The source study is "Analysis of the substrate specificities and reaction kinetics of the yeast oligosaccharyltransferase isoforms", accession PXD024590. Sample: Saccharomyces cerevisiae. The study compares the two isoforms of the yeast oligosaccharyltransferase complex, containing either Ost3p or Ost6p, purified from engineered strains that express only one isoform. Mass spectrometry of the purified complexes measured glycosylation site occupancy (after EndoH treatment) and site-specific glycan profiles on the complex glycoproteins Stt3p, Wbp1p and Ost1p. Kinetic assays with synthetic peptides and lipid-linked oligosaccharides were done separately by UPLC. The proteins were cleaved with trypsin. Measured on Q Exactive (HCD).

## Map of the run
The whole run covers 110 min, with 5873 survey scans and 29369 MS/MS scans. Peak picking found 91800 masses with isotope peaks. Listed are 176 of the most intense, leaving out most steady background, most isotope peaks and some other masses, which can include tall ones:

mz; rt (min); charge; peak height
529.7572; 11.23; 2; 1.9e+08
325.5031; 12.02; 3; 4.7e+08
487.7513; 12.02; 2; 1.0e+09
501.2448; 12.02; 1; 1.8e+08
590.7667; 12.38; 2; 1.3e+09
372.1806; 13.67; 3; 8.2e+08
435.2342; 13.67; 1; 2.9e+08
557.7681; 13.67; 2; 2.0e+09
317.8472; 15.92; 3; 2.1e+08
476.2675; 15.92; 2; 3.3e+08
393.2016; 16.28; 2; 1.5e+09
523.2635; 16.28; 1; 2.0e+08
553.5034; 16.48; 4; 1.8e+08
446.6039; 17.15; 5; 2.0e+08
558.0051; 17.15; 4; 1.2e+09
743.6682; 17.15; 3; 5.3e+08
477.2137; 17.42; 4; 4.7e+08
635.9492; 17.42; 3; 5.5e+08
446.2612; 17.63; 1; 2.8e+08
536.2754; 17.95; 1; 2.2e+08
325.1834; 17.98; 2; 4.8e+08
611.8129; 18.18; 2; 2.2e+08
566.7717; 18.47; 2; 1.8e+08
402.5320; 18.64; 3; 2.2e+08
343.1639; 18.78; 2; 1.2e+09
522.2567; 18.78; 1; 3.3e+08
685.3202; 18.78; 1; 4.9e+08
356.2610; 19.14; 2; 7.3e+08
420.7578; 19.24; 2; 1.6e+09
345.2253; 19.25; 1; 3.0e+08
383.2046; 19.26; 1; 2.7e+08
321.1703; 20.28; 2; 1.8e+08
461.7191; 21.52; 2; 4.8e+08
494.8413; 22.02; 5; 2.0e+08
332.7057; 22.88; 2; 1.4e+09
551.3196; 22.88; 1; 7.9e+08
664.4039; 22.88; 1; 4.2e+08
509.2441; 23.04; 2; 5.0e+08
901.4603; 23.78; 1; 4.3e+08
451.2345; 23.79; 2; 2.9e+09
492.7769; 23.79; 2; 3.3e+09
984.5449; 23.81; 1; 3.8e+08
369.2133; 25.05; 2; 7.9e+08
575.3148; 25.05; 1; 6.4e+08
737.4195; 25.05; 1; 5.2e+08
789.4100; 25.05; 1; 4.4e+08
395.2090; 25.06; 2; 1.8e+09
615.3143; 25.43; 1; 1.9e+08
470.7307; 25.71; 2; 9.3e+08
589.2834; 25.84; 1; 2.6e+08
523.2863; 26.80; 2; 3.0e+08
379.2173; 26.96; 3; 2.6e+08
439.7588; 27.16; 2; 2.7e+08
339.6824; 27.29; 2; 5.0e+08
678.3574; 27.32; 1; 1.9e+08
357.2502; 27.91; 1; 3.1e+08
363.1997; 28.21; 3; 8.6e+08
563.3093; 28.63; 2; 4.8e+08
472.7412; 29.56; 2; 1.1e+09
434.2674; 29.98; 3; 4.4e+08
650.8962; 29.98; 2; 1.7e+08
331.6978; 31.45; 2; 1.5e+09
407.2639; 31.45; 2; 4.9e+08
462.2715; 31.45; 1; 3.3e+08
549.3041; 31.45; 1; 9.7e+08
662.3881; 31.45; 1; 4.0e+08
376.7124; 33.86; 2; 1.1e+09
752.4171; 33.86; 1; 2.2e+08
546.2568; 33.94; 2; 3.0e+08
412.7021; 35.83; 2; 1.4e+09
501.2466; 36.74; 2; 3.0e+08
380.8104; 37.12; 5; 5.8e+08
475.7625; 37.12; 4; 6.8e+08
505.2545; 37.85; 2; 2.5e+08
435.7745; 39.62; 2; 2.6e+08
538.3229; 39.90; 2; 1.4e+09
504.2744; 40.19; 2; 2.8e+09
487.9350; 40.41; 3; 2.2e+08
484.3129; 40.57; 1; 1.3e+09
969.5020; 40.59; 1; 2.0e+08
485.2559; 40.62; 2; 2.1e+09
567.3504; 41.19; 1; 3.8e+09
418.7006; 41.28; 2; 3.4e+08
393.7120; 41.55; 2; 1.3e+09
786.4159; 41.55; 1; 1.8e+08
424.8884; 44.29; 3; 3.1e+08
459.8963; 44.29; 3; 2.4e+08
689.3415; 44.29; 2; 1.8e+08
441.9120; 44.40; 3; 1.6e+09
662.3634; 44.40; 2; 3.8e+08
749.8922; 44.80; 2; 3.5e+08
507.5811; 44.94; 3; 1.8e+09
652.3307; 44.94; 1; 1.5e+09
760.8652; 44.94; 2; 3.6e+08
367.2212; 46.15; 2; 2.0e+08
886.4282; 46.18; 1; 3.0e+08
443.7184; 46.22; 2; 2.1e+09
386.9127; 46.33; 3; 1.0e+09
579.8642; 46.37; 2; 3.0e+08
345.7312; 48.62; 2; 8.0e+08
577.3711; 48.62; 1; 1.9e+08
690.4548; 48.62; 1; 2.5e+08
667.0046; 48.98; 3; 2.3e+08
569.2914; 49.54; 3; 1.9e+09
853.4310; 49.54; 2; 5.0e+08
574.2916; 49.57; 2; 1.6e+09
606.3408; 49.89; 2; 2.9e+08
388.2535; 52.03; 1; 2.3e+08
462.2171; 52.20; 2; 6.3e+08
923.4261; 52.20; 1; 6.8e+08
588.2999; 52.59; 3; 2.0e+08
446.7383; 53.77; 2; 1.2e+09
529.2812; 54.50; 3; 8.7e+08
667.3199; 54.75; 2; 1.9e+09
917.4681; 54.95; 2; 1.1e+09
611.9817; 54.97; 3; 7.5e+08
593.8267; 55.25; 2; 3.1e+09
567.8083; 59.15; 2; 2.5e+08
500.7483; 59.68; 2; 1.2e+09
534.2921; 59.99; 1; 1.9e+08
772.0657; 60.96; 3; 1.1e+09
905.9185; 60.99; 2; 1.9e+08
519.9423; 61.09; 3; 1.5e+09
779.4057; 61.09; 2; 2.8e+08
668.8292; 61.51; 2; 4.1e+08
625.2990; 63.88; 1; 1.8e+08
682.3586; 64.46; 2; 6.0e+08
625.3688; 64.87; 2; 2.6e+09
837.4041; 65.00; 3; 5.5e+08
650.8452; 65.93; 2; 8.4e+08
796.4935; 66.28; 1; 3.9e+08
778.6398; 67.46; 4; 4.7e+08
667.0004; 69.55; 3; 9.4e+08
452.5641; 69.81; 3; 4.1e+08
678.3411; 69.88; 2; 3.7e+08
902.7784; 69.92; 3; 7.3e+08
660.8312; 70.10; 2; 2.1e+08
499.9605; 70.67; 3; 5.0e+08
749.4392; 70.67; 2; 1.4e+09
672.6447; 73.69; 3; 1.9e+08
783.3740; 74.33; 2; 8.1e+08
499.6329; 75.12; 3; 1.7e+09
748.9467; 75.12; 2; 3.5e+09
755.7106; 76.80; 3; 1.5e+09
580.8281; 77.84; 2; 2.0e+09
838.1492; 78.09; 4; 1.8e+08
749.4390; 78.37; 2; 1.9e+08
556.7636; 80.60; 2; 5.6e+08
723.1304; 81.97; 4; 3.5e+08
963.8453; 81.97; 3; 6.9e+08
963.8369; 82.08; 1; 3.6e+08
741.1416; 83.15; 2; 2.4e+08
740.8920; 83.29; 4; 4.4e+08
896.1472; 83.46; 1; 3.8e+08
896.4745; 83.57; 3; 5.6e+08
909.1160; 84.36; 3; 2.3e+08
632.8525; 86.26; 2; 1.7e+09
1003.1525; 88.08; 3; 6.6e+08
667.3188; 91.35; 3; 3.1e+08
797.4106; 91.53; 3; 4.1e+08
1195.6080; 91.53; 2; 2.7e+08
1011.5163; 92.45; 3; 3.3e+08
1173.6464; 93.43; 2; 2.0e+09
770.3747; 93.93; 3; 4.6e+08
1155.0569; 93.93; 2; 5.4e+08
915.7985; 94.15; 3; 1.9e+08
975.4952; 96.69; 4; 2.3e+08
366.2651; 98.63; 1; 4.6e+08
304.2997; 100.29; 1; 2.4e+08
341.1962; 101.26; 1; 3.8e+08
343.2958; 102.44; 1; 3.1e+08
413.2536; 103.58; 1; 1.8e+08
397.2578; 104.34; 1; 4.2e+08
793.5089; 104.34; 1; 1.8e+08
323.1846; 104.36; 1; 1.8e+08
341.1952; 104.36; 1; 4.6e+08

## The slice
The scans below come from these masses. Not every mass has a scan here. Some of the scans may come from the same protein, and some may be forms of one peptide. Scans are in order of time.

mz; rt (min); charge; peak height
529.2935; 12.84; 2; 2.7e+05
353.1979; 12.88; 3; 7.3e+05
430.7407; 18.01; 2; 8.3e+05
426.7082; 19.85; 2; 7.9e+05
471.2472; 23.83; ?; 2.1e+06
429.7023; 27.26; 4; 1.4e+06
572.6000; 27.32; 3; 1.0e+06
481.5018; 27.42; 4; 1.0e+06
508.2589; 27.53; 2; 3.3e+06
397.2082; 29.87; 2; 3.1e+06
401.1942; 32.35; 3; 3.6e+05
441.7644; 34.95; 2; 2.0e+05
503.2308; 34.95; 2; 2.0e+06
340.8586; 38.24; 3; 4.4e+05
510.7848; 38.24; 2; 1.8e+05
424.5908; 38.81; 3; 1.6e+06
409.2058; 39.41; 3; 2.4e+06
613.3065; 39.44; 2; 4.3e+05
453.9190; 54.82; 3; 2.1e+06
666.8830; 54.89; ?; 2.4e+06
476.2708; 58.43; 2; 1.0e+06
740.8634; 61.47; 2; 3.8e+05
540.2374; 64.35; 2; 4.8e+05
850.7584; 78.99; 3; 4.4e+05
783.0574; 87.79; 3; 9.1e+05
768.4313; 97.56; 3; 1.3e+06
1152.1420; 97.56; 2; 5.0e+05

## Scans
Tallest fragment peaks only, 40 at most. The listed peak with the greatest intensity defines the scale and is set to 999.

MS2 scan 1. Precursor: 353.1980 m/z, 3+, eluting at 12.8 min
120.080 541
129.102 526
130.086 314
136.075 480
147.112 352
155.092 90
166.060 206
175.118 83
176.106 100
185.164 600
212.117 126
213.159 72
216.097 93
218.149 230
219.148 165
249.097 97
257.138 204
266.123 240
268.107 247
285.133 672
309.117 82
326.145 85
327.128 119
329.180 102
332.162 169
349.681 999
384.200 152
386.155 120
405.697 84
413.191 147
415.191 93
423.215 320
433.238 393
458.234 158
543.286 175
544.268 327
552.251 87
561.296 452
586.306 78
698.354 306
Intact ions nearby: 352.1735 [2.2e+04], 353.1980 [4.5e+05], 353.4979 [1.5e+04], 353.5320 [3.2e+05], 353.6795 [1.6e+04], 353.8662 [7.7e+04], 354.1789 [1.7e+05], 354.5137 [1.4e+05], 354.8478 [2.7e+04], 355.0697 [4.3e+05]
Rank 1: LVFHQSQAK [near certain, 99%]
Peak assignments: y1 = 147.112, y2 = 218.149, y4 = 433.238, y5 = 561.296, y6 = 698.354, y6^2+ = 349.681, y7^2+ = 423.215, b2 = 213.159, y1-H2O = 129.102, y1-NH3 = 130.086, y3-NH3 = 329.180, y5-H2O = 543.286, y5-NH3 = 544.268, a2 = 185.164, int. QS = 216.097, int. FH-CO = 257.138, int. HQ = 266.123, int. FH = 285.133, int. VFH = 384.200, int. FHQ = 413.191, int. QSQA = 415.191, imm(F) = 120.080

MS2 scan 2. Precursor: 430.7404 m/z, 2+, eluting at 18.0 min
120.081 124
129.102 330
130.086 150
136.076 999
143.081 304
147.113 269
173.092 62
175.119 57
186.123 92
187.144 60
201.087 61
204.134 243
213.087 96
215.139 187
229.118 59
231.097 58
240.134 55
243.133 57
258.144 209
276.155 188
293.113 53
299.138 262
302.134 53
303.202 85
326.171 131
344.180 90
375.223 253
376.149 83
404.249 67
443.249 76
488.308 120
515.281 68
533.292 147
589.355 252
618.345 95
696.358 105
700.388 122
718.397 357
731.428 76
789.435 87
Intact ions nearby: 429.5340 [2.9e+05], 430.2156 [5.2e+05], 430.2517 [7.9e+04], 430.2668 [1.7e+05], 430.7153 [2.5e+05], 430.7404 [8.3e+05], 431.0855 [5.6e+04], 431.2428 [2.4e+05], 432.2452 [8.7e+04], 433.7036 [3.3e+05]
Rank 1: AAETLVEK [near certain, 99%]
Peak assignments: y1 = 147.113, y2 = 276.155, y3 = 375.223, y4 = 488.308, y5 = 589.355, y6 = 718.397, y7 = 789.435, b2 = 143.081, y1-H2O = 129.102, y1-NH3 = 130.086, y2-H2O = 258.144, y6-H2O = 700.388, b7-H2O = 696.358, int. AET = 302.134, int. ETL-H2O = 326.171, int. ETL = 344.180, int. ETLV = 443.249

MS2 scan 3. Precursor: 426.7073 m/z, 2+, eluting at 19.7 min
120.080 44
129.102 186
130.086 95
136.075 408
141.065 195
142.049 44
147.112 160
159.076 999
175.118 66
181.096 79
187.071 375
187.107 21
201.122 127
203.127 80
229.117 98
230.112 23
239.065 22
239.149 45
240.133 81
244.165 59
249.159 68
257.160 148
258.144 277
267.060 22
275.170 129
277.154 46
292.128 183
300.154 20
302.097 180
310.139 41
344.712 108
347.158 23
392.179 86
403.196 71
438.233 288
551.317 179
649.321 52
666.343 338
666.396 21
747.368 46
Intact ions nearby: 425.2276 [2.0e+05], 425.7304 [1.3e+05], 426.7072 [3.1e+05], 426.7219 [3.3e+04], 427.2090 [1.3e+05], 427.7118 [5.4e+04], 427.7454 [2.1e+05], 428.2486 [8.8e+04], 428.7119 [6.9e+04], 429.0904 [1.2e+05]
Rank 1: DADLYQK [near certain, 99%]
Peak assignments: y1 = 147.112, y2 = 275.170, y3 = 438.233, y4 = 551.317, y5 = 666.343, b2 = 187.071, b3 = 302.097, y1-H2O = 129.102, y1-NH3 = 130.086, y2-H2O = 257.160, y2-NH3 = 258.144, y5-NH3 = 649.321, a2 = 159.076, int. DL-CO = 201.122, int. DL = 229.117, int. LY-CO = 249.159, int. LY = 277.154, int. YQ = 292.128, int. ADL = 300.154, int. DLY = 392.179, imm(Y) = 136.075

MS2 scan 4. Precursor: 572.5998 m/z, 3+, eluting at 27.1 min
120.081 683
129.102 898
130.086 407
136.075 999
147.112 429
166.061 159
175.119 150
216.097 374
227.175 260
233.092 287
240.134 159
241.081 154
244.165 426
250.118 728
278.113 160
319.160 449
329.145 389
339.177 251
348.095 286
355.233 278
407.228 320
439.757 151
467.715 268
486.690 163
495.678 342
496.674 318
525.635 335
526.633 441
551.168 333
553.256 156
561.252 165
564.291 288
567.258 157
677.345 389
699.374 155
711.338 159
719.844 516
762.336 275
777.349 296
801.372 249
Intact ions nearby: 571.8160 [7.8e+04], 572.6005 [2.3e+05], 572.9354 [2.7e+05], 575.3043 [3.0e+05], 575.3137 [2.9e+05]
Rank 1: NYIRDDFDTEKGDK [very likely, 90%]
Peak assignments: y1 = 147.112, y3 = 319.160, y6 = 677.345, y6^2+ = 339.177, y12^2+ = 719.844, y13^2+ = 801.372, b2 = 278.113, b6 = 777.349, y1-H2O = 129.102, y1-NH3 = 130.086, a2 = 250.118, imm(F) = 120.081, imm(Y) = 136.075

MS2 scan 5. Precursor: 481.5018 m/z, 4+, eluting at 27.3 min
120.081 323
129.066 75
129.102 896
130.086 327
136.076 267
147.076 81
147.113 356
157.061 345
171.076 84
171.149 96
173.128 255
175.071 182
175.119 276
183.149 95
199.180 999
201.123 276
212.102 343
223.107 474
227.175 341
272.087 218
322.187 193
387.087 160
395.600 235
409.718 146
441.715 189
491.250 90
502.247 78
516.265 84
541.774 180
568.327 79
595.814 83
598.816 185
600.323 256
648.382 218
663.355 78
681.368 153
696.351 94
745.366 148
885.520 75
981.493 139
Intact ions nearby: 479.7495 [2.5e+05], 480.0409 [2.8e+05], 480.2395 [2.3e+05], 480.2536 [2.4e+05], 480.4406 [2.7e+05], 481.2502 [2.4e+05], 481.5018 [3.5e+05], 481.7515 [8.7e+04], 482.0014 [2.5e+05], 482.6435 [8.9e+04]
Rank 1: IISSDPNITVHHM(+15.99)SNLK with an M+1 precursor [very likely, 90%]
Peak assignments: y1 = 147.113, y6 = 745.366, y7^2+ = 441.715, y8 = 981.493, y8^2+ = 491.250, y9^2+ = 541.774, b2 = 227.175, b5 = 516.265, y1-H2O = 129.102, y1-NH3 = 130.086, y6-CH4SO = 681.368, y7-CH4SO^2+ = 409.718, a2 = 199.180

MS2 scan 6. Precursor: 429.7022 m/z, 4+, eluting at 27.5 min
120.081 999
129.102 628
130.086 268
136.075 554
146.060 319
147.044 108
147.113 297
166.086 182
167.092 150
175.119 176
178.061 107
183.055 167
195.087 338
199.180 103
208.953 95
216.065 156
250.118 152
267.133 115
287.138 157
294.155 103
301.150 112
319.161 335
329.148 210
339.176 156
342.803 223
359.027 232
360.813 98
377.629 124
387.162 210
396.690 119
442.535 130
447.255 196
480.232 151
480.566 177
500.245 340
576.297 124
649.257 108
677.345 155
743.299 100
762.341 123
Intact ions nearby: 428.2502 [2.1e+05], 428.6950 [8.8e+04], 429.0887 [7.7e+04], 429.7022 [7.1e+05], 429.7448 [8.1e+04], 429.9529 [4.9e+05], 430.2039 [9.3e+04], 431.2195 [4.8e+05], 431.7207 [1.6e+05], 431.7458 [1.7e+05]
Same neutral mass as scan 4, in a different charge state and at about the same time. The peaks in common include scan 4's y1, y3, y6 and y6^2+.
Rank 1: NYIRDDFDTEKGDK [near certain, 99%]
Peak assignments: y1 = 147.113, y3 = 319.161, y4 = 447.255, y5 = 576.297, y6 = 677.345, y6^2+ = 339.176, y7^2+ = 396.690, y11^3+ = 442.535, y12^3+ = 480.232, y1-H2O = 129.102, y1-NH3 = 130.086, y3-H2O = 301.150, a2 = 250.118, int. RDD = 387.162, int. IRDD = 500.245, imm(F) = 120.081, imm(Y) = 136.075, y12^3+ 13C = 480.566

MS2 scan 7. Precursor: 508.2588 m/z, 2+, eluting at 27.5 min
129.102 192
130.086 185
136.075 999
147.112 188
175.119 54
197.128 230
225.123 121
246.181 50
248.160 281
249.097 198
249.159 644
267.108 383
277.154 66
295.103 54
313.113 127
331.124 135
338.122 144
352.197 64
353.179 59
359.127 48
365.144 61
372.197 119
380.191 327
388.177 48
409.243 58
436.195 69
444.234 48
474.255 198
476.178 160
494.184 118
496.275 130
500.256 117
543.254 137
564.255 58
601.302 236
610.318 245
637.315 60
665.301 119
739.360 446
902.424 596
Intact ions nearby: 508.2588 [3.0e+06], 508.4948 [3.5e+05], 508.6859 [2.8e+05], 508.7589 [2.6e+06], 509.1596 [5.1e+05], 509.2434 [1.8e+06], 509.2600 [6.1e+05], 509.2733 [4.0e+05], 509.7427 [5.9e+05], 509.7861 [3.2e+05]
Rank 1: IYENSYVK [near certain, 99%]
Peak assignments: y1 = 147.112, y2 = 246.181, y3 = 409.243, y4 = 496.275, y5 = 610.318, y6 = 739.360, y7 = 902.424, b2 = 277.154, y1-H2O = 129.102, y1-NH3 = 130.086, a2 = 249.159, int. ENS-H2O = 313.113, int. ENS = 331.124, int. NSY = 365.144, int. YENS = 494.184, imm(Y) = 136.075

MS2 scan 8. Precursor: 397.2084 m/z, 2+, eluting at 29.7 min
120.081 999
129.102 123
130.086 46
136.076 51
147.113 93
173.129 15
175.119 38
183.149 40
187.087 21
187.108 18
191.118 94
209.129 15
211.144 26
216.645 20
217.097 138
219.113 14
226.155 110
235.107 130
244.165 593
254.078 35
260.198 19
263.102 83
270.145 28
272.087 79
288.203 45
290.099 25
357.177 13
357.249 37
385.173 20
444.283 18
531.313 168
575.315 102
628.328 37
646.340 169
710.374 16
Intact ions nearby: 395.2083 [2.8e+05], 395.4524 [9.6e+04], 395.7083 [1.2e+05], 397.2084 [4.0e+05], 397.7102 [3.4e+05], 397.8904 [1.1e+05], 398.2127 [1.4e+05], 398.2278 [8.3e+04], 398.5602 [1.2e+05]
Rank 1: FDSSLPK [near certain, 99%]
Peak assignments: y1 = 147.113, y2 = 244.165, y3 = 357.249, y4 = 444.283, y5 = 531.313, y6 = 646.340, b2 = 263.102, y1-H2O = 129.102, y1-NH3 = 130.086, y2-H2O = 226.155, y6-H2O = 628.328, a2 = 235.107, int. LP-CO = 183.149, int. LP = 211.144, int. DSS-H2O = 272.087, int. DSS = 290.099, imm(F) = 120.081

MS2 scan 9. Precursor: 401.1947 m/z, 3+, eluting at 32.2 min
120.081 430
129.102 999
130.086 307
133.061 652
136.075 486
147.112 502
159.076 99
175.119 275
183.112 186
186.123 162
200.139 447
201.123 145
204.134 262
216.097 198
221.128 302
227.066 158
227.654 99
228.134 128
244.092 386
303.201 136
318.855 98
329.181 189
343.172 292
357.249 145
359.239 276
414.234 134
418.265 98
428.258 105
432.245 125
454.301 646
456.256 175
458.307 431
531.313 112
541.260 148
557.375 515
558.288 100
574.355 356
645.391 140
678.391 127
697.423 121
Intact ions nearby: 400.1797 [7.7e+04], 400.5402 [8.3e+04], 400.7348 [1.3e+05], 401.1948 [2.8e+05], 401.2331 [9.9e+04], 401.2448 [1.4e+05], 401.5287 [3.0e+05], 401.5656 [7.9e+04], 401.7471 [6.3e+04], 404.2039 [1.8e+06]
Rank 1: DC(+57.02)TFSHPPLK [very likely, 90%]
Peak assignments: y1 = 147.112, y3 = 357.249, y4 = 454.301, y4^2+ = 227.654, y6 = 678.391, y1-H2O = 129.102, y1-NH3 = 130.086, imm(F) = 120.081
Further peaks fit a co-eluting peptide: SKDINIVEVGK, charge 3, m/z 401.23; its peaks: y2 = 204.134, y3 = 303.201, y4 = 432.245, y5 = 531.313, b5 = 558.288

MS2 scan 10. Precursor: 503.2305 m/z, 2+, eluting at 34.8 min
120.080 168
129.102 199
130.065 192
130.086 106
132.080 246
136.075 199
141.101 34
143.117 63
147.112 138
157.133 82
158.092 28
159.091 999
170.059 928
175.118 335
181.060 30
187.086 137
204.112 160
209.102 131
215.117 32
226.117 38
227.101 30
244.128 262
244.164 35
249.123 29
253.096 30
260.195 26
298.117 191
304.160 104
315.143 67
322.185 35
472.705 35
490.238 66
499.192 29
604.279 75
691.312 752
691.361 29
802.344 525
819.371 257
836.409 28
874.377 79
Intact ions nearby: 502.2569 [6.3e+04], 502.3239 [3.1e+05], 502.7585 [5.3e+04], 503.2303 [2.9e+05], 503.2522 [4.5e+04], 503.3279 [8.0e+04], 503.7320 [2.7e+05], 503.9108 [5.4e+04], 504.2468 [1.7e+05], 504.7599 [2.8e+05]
Rank 1: WQSNWER [near certain, 99%]
Peak assignments: y1 = 175.118, y2 = 304.160, y3 = 490.238, y4 = 604.279, y5 = 691.312, y6 = 819.371, b2 = 315.143, y1-NH3 = 158.092, y6-NH3 = 802.344, b2-NH3 = 298.117, b4-NH3 = 499.192, imm(W) = 159.091

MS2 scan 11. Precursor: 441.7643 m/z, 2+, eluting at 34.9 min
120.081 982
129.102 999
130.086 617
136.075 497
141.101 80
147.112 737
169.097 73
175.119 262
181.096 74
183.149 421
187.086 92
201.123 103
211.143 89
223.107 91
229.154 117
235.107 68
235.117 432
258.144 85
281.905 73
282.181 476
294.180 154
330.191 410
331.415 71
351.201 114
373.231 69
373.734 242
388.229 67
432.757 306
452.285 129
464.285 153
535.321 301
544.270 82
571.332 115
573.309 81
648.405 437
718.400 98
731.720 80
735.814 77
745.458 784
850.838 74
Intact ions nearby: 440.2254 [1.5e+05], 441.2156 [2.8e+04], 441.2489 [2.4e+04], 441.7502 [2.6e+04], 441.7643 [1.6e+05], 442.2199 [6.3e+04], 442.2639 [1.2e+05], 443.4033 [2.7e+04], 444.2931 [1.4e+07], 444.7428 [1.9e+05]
Rank 1: HPLALGFK [near certain, 99%]
Peak assignments: y1 = 147.112, y2 = 294.180, y3 = 351.201, y4 = 464.285, y5 = 535.321, y6 = 648.405, y7 = 745.458, y7^2+ = 373.231, b2 = 235.117, y1-H2O = 129.102, y1-NH3 = 130.086, b3-H2O = 330.191, b6-H2O = 571.332, b7-H2O = 718.400, precursor-H2O^2+ = 432.757, int. PL-CO = 183.149, int. PL = 211.143, int. PLA = 282.181, int. PLALG = 452.285, imm(F) = 120.081

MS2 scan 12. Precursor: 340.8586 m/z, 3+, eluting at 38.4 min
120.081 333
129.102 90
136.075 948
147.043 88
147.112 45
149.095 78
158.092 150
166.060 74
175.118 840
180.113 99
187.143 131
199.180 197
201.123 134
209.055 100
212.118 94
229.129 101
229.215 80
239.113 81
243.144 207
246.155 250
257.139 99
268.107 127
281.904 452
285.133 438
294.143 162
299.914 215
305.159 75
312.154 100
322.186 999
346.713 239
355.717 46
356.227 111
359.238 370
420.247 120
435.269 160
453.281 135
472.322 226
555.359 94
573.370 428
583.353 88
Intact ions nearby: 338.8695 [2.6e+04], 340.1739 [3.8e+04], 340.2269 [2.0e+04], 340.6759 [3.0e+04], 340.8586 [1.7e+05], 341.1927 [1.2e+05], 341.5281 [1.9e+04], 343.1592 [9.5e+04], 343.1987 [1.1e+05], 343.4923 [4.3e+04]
Rank 1: YFHTLLAR [near certain, 99%]
Peak assignments: y1 = 175.118, y2 = 246.155, y3 = 359.238, y4 = 472.322, y5 = 573.370, y6^2+ = 355.717, y1-NH3 = 158.092, y2-NH3 = 229.129, y5-H2O = 555.359, y6-H2O^2+ = 346.713, y7-H2O^2+ = 420.247, int. HT = 239.113, int. FH-CO = 257.139, int. FH = 285.133, imm(F) = 120.081, imm(Y) = 136.075

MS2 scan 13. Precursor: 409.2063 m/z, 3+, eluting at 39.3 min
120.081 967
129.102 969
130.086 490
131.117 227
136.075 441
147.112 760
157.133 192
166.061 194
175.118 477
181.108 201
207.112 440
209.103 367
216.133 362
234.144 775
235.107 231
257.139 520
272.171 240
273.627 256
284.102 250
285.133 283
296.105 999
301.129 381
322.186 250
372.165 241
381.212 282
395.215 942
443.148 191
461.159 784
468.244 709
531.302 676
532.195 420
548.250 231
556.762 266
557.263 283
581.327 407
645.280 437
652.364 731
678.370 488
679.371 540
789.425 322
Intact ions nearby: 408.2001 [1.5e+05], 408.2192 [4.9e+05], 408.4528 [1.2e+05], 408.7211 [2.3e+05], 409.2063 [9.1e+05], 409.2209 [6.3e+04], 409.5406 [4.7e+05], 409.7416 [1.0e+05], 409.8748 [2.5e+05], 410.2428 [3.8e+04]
Rank 1: IC(+57.02)YHAISFSK [near certain, 99%]
Peak assignments: y1 = 147.112, y2 = 234.144, y3 = 381.212, y4 = 468.244, y5 = 581.327, y6 = 652.364, y7 = 789.425, y7^2+ = 395.215, y9^2+ = 556.762, b5 = 645.280, y1-H2O = 129.102, y1-NH3 = 130.086, y2-H2O = 216.133, y9-NH3^2+ = 548.250, int. HA-CO = 181.108, int. SF-CO = 207.112, int. HA = 209.103, int. SF = 235.107, int. YH = 301.129, int. HAI = 322.186, int. YHA = 372.165, int. C(+57.02)YH = 461.159, int. C(+57.02)YHA = 532.195, imm(F) = 120.081, imm(Y) = 136.075, y9^2+ 13C = 557.263

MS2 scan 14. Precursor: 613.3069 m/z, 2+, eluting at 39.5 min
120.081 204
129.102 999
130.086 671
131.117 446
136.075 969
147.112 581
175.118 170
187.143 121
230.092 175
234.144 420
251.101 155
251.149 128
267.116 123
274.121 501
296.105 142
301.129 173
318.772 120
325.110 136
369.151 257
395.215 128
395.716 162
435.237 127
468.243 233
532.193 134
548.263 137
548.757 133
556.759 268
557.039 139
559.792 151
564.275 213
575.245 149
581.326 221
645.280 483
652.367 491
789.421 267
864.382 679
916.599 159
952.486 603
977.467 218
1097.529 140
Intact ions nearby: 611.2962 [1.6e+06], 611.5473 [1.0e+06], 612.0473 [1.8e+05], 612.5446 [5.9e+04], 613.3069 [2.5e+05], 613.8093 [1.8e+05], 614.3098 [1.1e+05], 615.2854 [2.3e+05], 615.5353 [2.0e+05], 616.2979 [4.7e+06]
Same neutral mass as scan 13, in a different charge state and at about the same time. The peaks in common include that scan's y1, y2, y4, y5, y6, y7, y7^2+ and y9^2+.
Rank 1: IC(+57.02)YHAISFSK [near certain, 99%]
Peak assignments: y1 = 147.112, y2 = 234.144, y4 = 468.243, y5 = 581.326, y6 = 652.367, y7 = 789.421, y7^2+ = 395.215, y8 = 952.486, y9^2+ = 556.759, b2 = 274.121, b5 = 645.280, y1-H2O = 129.102, y1-NH3 = 130.086, int. YH = 301.129, int. C(+57.02)YHA = 532.193, imm(F) = 120.081, imm(Y) = 136.075

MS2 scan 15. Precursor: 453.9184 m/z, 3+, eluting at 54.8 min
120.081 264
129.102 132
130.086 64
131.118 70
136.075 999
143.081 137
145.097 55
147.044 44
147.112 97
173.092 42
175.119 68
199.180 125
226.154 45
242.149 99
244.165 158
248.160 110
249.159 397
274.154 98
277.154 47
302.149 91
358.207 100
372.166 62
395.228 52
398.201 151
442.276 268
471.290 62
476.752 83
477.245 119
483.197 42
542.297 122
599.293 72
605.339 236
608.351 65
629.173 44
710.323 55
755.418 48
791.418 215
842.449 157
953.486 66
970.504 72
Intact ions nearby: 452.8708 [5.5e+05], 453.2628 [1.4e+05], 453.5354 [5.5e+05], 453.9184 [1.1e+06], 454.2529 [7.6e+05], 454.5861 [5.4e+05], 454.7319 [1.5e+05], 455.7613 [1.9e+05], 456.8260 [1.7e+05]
Rank 1: YLIQSFHLNPK [near certain, 99%]
Peak assignments: y1 = 147.112, y2 = 244.165, y3 = 358.207, y4 = 471.290, y5 = 608.351, y6 = 755.418, y7 = 842.449, y8 = 970.504, y9^2+ = 542.297, b2 = 277.154, y1-H2O = 129.102, y1-NH3 = 130.086, y2-H2O = 226.154, y8-NH3 = 953.486, y8-H2O^2+ = 476.752, y8-NH3^2+ = 477.245, a2 = 249.159, int. IQ = 242.149, int. SFH = 372.166, imm(F) = 120.081, imm(Y) = 136.075

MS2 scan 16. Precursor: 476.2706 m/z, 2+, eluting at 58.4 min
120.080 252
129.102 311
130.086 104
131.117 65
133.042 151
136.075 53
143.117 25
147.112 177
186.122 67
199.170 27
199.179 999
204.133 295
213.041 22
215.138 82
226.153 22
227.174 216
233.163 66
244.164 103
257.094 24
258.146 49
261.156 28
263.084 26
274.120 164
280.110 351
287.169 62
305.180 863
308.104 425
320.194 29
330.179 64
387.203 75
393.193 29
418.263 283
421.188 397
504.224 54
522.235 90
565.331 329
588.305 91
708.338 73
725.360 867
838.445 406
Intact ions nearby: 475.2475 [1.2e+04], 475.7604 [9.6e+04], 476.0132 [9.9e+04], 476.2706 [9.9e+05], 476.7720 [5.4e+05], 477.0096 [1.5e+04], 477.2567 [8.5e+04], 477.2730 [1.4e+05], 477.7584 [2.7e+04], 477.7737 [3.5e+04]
Rank 1: ILC(+57.02)FITGK [near certain, 99%]
Peak assignments: y1 = 147.112, y2 = 204.133, y3 = 305.180, y4 = 418.263, y5 = 565.331, y6 = 725.360, y7 = 838.445, b2 = 227.174, b3 = 387.203, y1-H2O = 129.102, y1-NH3 = 130.086, y2-H2O = 186.122, y3-H2O = 287.169, y6-NH3 = 708.338, a2 = 199.179, int. IT = 215.138, int. FI-CO = 233.163, int. FI = 261.156, int. LC(+57.02) = 274.120, int. C(+57.02)F-CO = 280.110, int. C(+57.02)F = 308.104, int. LC(+57.02)F = 421.188, int. C(+57.02)FIT = 522.235, imm(F) = 120.080, imm(C(cam)) = 133.042

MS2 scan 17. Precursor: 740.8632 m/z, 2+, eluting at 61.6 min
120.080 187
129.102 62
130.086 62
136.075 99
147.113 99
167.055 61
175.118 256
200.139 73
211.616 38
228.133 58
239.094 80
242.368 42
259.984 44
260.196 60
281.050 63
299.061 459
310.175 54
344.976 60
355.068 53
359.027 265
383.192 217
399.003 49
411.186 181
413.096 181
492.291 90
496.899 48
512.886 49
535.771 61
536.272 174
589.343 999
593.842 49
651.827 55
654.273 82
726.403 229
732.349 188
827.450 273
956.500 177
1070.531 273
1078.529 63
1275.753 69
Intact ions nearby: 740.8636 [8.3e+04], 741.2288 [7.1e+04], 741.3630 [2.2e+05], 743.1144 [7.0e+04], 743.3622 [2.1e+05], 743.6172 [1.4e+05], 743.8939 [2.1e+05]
Rank 1: (-17.03)-QDAINETHPFGIR [near certain, 99%]
Peak assignments: y1 = 175.118, y4 = 492.291, y5 = 589.343, y6 = 726.403, y7 = 827.450, y8 = 956.500, y9 = 1070.531, y9^2+ = 535.771, b4 = 411.186, b6 = 654.273, a4 = 383.192, precursor-NH3^2+ = 732.349, int. IN-CO = 200.139, int. IN = 228.133, imm(F) = 120.080

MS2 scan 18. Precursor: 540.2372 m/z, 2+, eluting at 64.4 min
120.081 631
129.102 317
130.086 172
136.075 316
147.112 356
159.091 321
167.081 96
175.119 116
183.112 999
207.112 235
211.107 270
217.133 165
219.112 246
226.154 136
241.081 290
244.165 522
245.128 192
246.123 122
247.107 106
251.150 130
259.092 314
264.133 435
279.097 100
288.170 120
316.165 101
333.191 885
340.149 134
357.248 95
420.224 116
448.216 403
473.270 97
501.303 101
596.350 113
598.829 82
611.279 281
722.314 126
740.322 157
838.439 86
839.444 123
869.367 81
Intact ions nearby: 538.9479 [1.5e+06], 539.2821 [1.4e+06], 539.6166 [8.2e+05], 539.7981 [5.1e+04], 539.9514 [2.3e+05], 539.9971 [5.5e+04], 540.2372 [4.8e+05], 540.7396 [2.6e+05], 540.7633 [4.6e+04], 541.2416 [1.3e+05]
Rank 1: (-17.03)-QVEEYDWK [near certain, 99%]
Peak assignments: y1 = 147.112, y2 = 333.191, y3 = 448.216, y4 = 611.279, y5 = 740.322, y6 = 869.367, b2 = 211.107, b3 = 340.149, y1-H2O = 129.102, y1-NH3 = 130.086, y2-NH3 = 316.165, y5-H2O = 722.314, a2 = 183.112, int. EE-H2O = 241.081, int. EE = 259.092, int. YD = 279.097, imm(Y) = 136.075, imm(W) = 159.091

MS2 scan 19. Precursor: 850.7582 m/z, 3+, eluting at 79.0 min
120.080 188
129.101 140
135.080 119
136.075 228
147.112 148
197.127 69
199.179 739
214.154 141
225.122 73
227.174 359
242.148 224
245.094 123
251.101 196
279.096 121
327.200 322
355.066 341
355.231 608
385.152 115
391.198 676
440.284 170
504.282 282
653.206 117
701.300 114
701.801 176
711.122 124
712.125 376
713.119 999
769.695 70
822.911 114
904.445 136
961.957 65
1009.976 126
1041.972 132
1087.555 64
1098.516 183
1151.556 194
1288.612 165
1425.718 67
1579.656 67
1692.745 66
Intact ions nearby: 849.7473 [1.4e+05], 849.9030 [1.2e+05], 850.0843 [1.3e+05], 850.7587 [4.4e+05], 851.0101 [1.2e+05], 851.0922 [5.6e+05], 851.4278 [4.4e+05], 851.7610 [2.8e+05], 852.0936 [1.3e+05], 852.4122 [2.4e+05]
Rank 1: LLQLC(+57.02)DYGVSLHTSSSGLDLPM(+15.99)K [near certain, 99%]
Peak assignments: y1 = 147.112, y3 = 391.198, y4 = 504.282, y11 = 1151.556, y12 = 1288.612, y16^2+ = 822.911, y17^2+ = 904.445, y18^2+ = 961.957, y19^2+ = 1041.972, y20^2+ = 1098.516, b2 = 227.174, b3 = 355.231, y1-H2O = 129.101, y3-CH4SO = 327.200, y4-CH4SO = 440.284, y11-CH4SO = 1087.555, y19-CH4SO^2+ = 1009.976, a2 = 199.179, int. LQ-CO = 214.154, int. LQ = 242.148, int. PM(+15.99) = 245.094, int. DY-CO = 251.101, int. DY = 279.096, imm(Y) = 136.075

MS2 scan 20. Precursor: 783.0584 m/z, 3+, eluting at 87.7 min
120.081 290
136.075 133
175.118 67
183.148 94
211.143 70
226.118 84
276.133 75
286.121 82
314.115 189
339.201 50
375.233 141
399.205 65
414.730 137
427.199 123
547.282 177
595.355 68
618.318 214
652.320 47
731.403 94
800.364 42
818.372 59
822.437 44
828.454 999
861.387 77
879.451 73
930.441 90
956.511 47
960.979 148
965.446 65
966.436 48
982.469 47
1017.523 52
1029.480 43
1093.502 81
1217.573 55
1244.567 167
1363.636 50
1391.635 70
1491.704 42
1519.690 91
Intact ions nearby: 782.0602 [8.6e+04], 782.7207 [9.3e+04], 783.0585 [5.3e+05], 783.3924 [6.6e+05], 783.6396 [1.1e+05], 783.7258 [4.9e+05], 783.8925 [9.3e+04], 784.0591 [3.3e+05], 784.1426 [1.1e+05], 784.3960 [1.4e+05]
Rank 1: C(+39.99)AVLYDRPASQFQPLAGDISR [likely, 70%]
Peak assignments: y1 = 175.118, y3 = 375.233, y5 = 547.282, y6 = 618.318, y7 = 731.403, y8 = 828.454, y8^2+ = 414.730, y9 = 956.511, y16^2+ = 879.451, y17^2+ = 960.979, y18^2+ = 1017.523, b3 = 314.115, b4 = 427.199, b7 = 861.387, b9 = 1029.480, b11 = 1244.567, b12 = 1391.635, b13 = 1519.690, b14-NH3^2+ = 800.364, a3 = 286.121, a4 = 399.205, a12 = 1363.636, a13 = 1491.704, int. PL-CO = 183.148, int. PL = 211.143, int. QP = 226.118, int. QF = 276.133, int. QPL = 339.201, imm(F) = 120.081, imm(Y) = 136.075

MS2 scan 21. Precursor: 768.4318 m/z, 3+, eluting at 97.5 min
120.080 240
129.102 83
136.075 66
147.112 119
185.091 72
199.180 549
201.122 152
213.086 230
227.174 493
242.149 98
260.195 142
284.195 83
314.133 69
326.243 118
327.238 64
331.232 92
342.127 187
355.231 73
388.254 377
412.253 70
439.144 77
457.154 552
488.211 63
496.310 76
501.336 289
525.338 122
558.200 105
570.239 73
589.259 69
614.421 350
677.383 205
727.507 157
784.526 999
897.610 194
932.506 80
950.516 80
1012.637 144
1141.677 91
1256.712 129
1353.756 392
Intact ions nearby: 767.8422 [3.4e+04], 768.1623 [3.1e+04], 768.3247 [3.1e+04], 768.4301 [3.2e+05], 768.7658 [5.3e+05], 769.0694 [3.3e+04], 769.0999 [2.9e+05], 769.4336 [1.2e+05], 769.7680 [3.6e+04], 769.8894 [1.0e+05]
Rank 1: IIVTSTSFTPDEDIGILLGALK [near certain, 99%]
Peak assignments: y1 = 147.112, y2 = 260.195, y3 = 331.232, y4 = 388.254, y5 = 501.336, y6 = 614.421, y7 = 727.507, y8 = 784.526, y9 = 897.610, y10 = 1012.637, y11 = 1141.677, y12 = 1256.712, y13 = 1353.756, y13^2+ = 677.383, b2 = 227.174, b3 = 326.243, b9 = 950.516, y1-H2O = 129.102, b5-H2O = 496.310, b9-H2O = 932.506, a2 = 199.180, int. PD-CO = 185.091, int. VT = 201.122, int. PD = 213.086, int. LGA = 242.149, int. IGI = 284.195, int. TPD = 314.133, int. PDE = 342.127, int. LLGA = 355.231, int. PDED = 457.154, int. PDEDI = 570.239, imm(F) = 120.080

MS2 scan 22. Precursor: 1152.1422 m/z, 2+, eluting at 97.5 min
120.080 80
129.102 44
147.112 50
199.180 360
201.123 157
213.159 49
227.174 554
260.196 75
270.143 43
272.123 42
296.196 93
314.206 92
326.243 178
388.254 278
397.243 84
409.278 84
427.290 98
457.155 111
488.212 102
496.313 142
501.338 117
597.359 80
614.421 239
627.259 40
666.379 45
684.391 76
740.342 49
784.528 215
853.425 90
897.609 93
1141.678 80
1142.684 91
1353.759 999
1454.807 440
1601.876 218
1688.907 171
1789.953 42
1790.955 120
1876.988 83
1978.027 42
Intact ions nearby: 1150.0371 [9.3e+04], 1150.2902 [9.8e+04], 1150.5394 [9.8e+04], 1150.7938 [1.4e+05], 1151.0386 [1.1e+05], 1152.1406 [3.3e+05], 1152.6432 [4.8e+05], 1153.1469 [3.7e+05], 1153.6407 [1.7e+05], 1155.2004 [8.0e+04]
The same neutral mass as scan 21, at another charge and at about the same time. Shared peaks include that scan's y2, y4, y5, y6, y8, y9, y11 and y13.
Rank 1: IIVTSTSFTPDEDIGILLGALK [near certain, 99%]
Peak assignments: y1 = 147.112, y2 = 260.196, y4 = 388.254, y5 = 501.338, y6 = 614.421, y8 = 784.528, y9 = 897.609, y11 = 1141.678, y13 = 1353.759, y14 = 1454.807, y15 = 1601.876, y16 = 1688.907, y17 = 1789.953, y18 = 1876.988, y19 = 1978.027, b2 = 227.174, b3 = 326.243, b4 = 427.290, y1-H2O = 129.102, y3-NH3 = 314.206, b4-H2O = 409.278, b5-H2O = 496.313, b6-H2O = 597.359, b7-H2O = 684.391, a2 = 199.180, int. VT = 201.123, int. IV = 213.159, int. PDED = 457.155, int. PDEDIG = 627.259, imm(F) = 120.080, y11 13C = 1142.684

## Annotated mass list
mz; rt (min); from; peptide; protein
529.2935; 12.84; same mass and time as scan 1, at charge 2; LVFHQSQAK; VNX1
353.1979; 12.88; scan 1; LVFHQSQAK; VNX1
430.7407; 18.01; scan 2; AAETLVEK; PDI1
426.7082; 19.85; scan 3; DADLYQK; ALG1
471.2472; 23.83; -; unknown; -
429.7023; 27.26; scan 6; NYIRDDFDTEKGDK; ALG1
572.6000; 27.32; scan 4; NYIRDDFDTEKGDK; ALG1
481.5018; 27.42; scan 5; IISSDPNITVHHM(+15.99)SNLK with an M+1 precursor; ALG1
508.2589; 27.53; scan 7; IYENSYVK; ALG1
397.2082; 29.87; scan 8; FDSSLPK; ALG1
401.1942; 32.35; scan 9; DC(+57.02)TFSHPPLK; VNX1
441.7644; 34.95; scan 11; HPLALGFK; VNX1
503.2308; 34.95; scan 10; WQSNWER; ALG1
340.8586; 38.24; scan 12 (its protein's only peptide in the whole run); YFHTLLAR; ERV2 (rests on one peptide)
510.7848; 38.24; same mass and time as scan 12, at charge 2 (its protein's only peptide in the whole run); YFHTLLAR; ERV2 (rests on one peptide)
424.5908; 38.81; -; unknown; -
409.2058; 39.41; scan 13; IC(+57.02)YHAISFSK; ALG1
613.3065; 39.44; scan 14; IC(+57.02)YHAISFSK; ALG1
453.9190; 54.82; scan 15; YLIQSFHLNPK; ALG1
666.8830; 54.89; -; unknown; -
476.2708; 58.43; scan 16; ILC(+57.02)FITGK; ALG1
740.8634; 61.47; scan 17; (-17.03)-QDAINETHPFGIR; VNX1
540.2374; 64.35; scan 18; (-17.03)-QVEEYDWK; ALG1
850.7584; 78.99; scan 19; LLQLC(+57.02)DYGVSLHTSSSGLDLPM(+15.99)K; ALG1
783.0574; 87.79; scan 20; C(+39.99)AVLYDRPASQFQPLAGDISR (uncertain); ALG1, if the peptide is right
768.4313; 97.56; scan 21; IIVTSTSFTPDEDIGILLGALK; ALG1
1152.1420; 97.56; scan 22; IIVTSTSFTPDEDIGILLGALK; ALG1

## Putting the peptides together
- Scans 1, 9, 11 and 17: 4 peptides of Low affinity vacuolar monovalent cation/H(+) antiporter (VNX1, P42839). These scans cover residues 192-204, 331-339, 445-452 and 666-675 of its 908 residues.
- Scans 3, 4, 5, 6, 7, 8, 10, 13, 14, 15, 16, 18, 19, 21 and 22: 12 peptides of Chitobiosyldiphosphodolichol beta-mannosyltransferase (ALG1, P16661). These scans cover residues 55-64, 82-98, 209-219, 253-311, 321-328, 345-367, 415-421 and 434-440 of its 449 residues. Scan 20 may belong here too.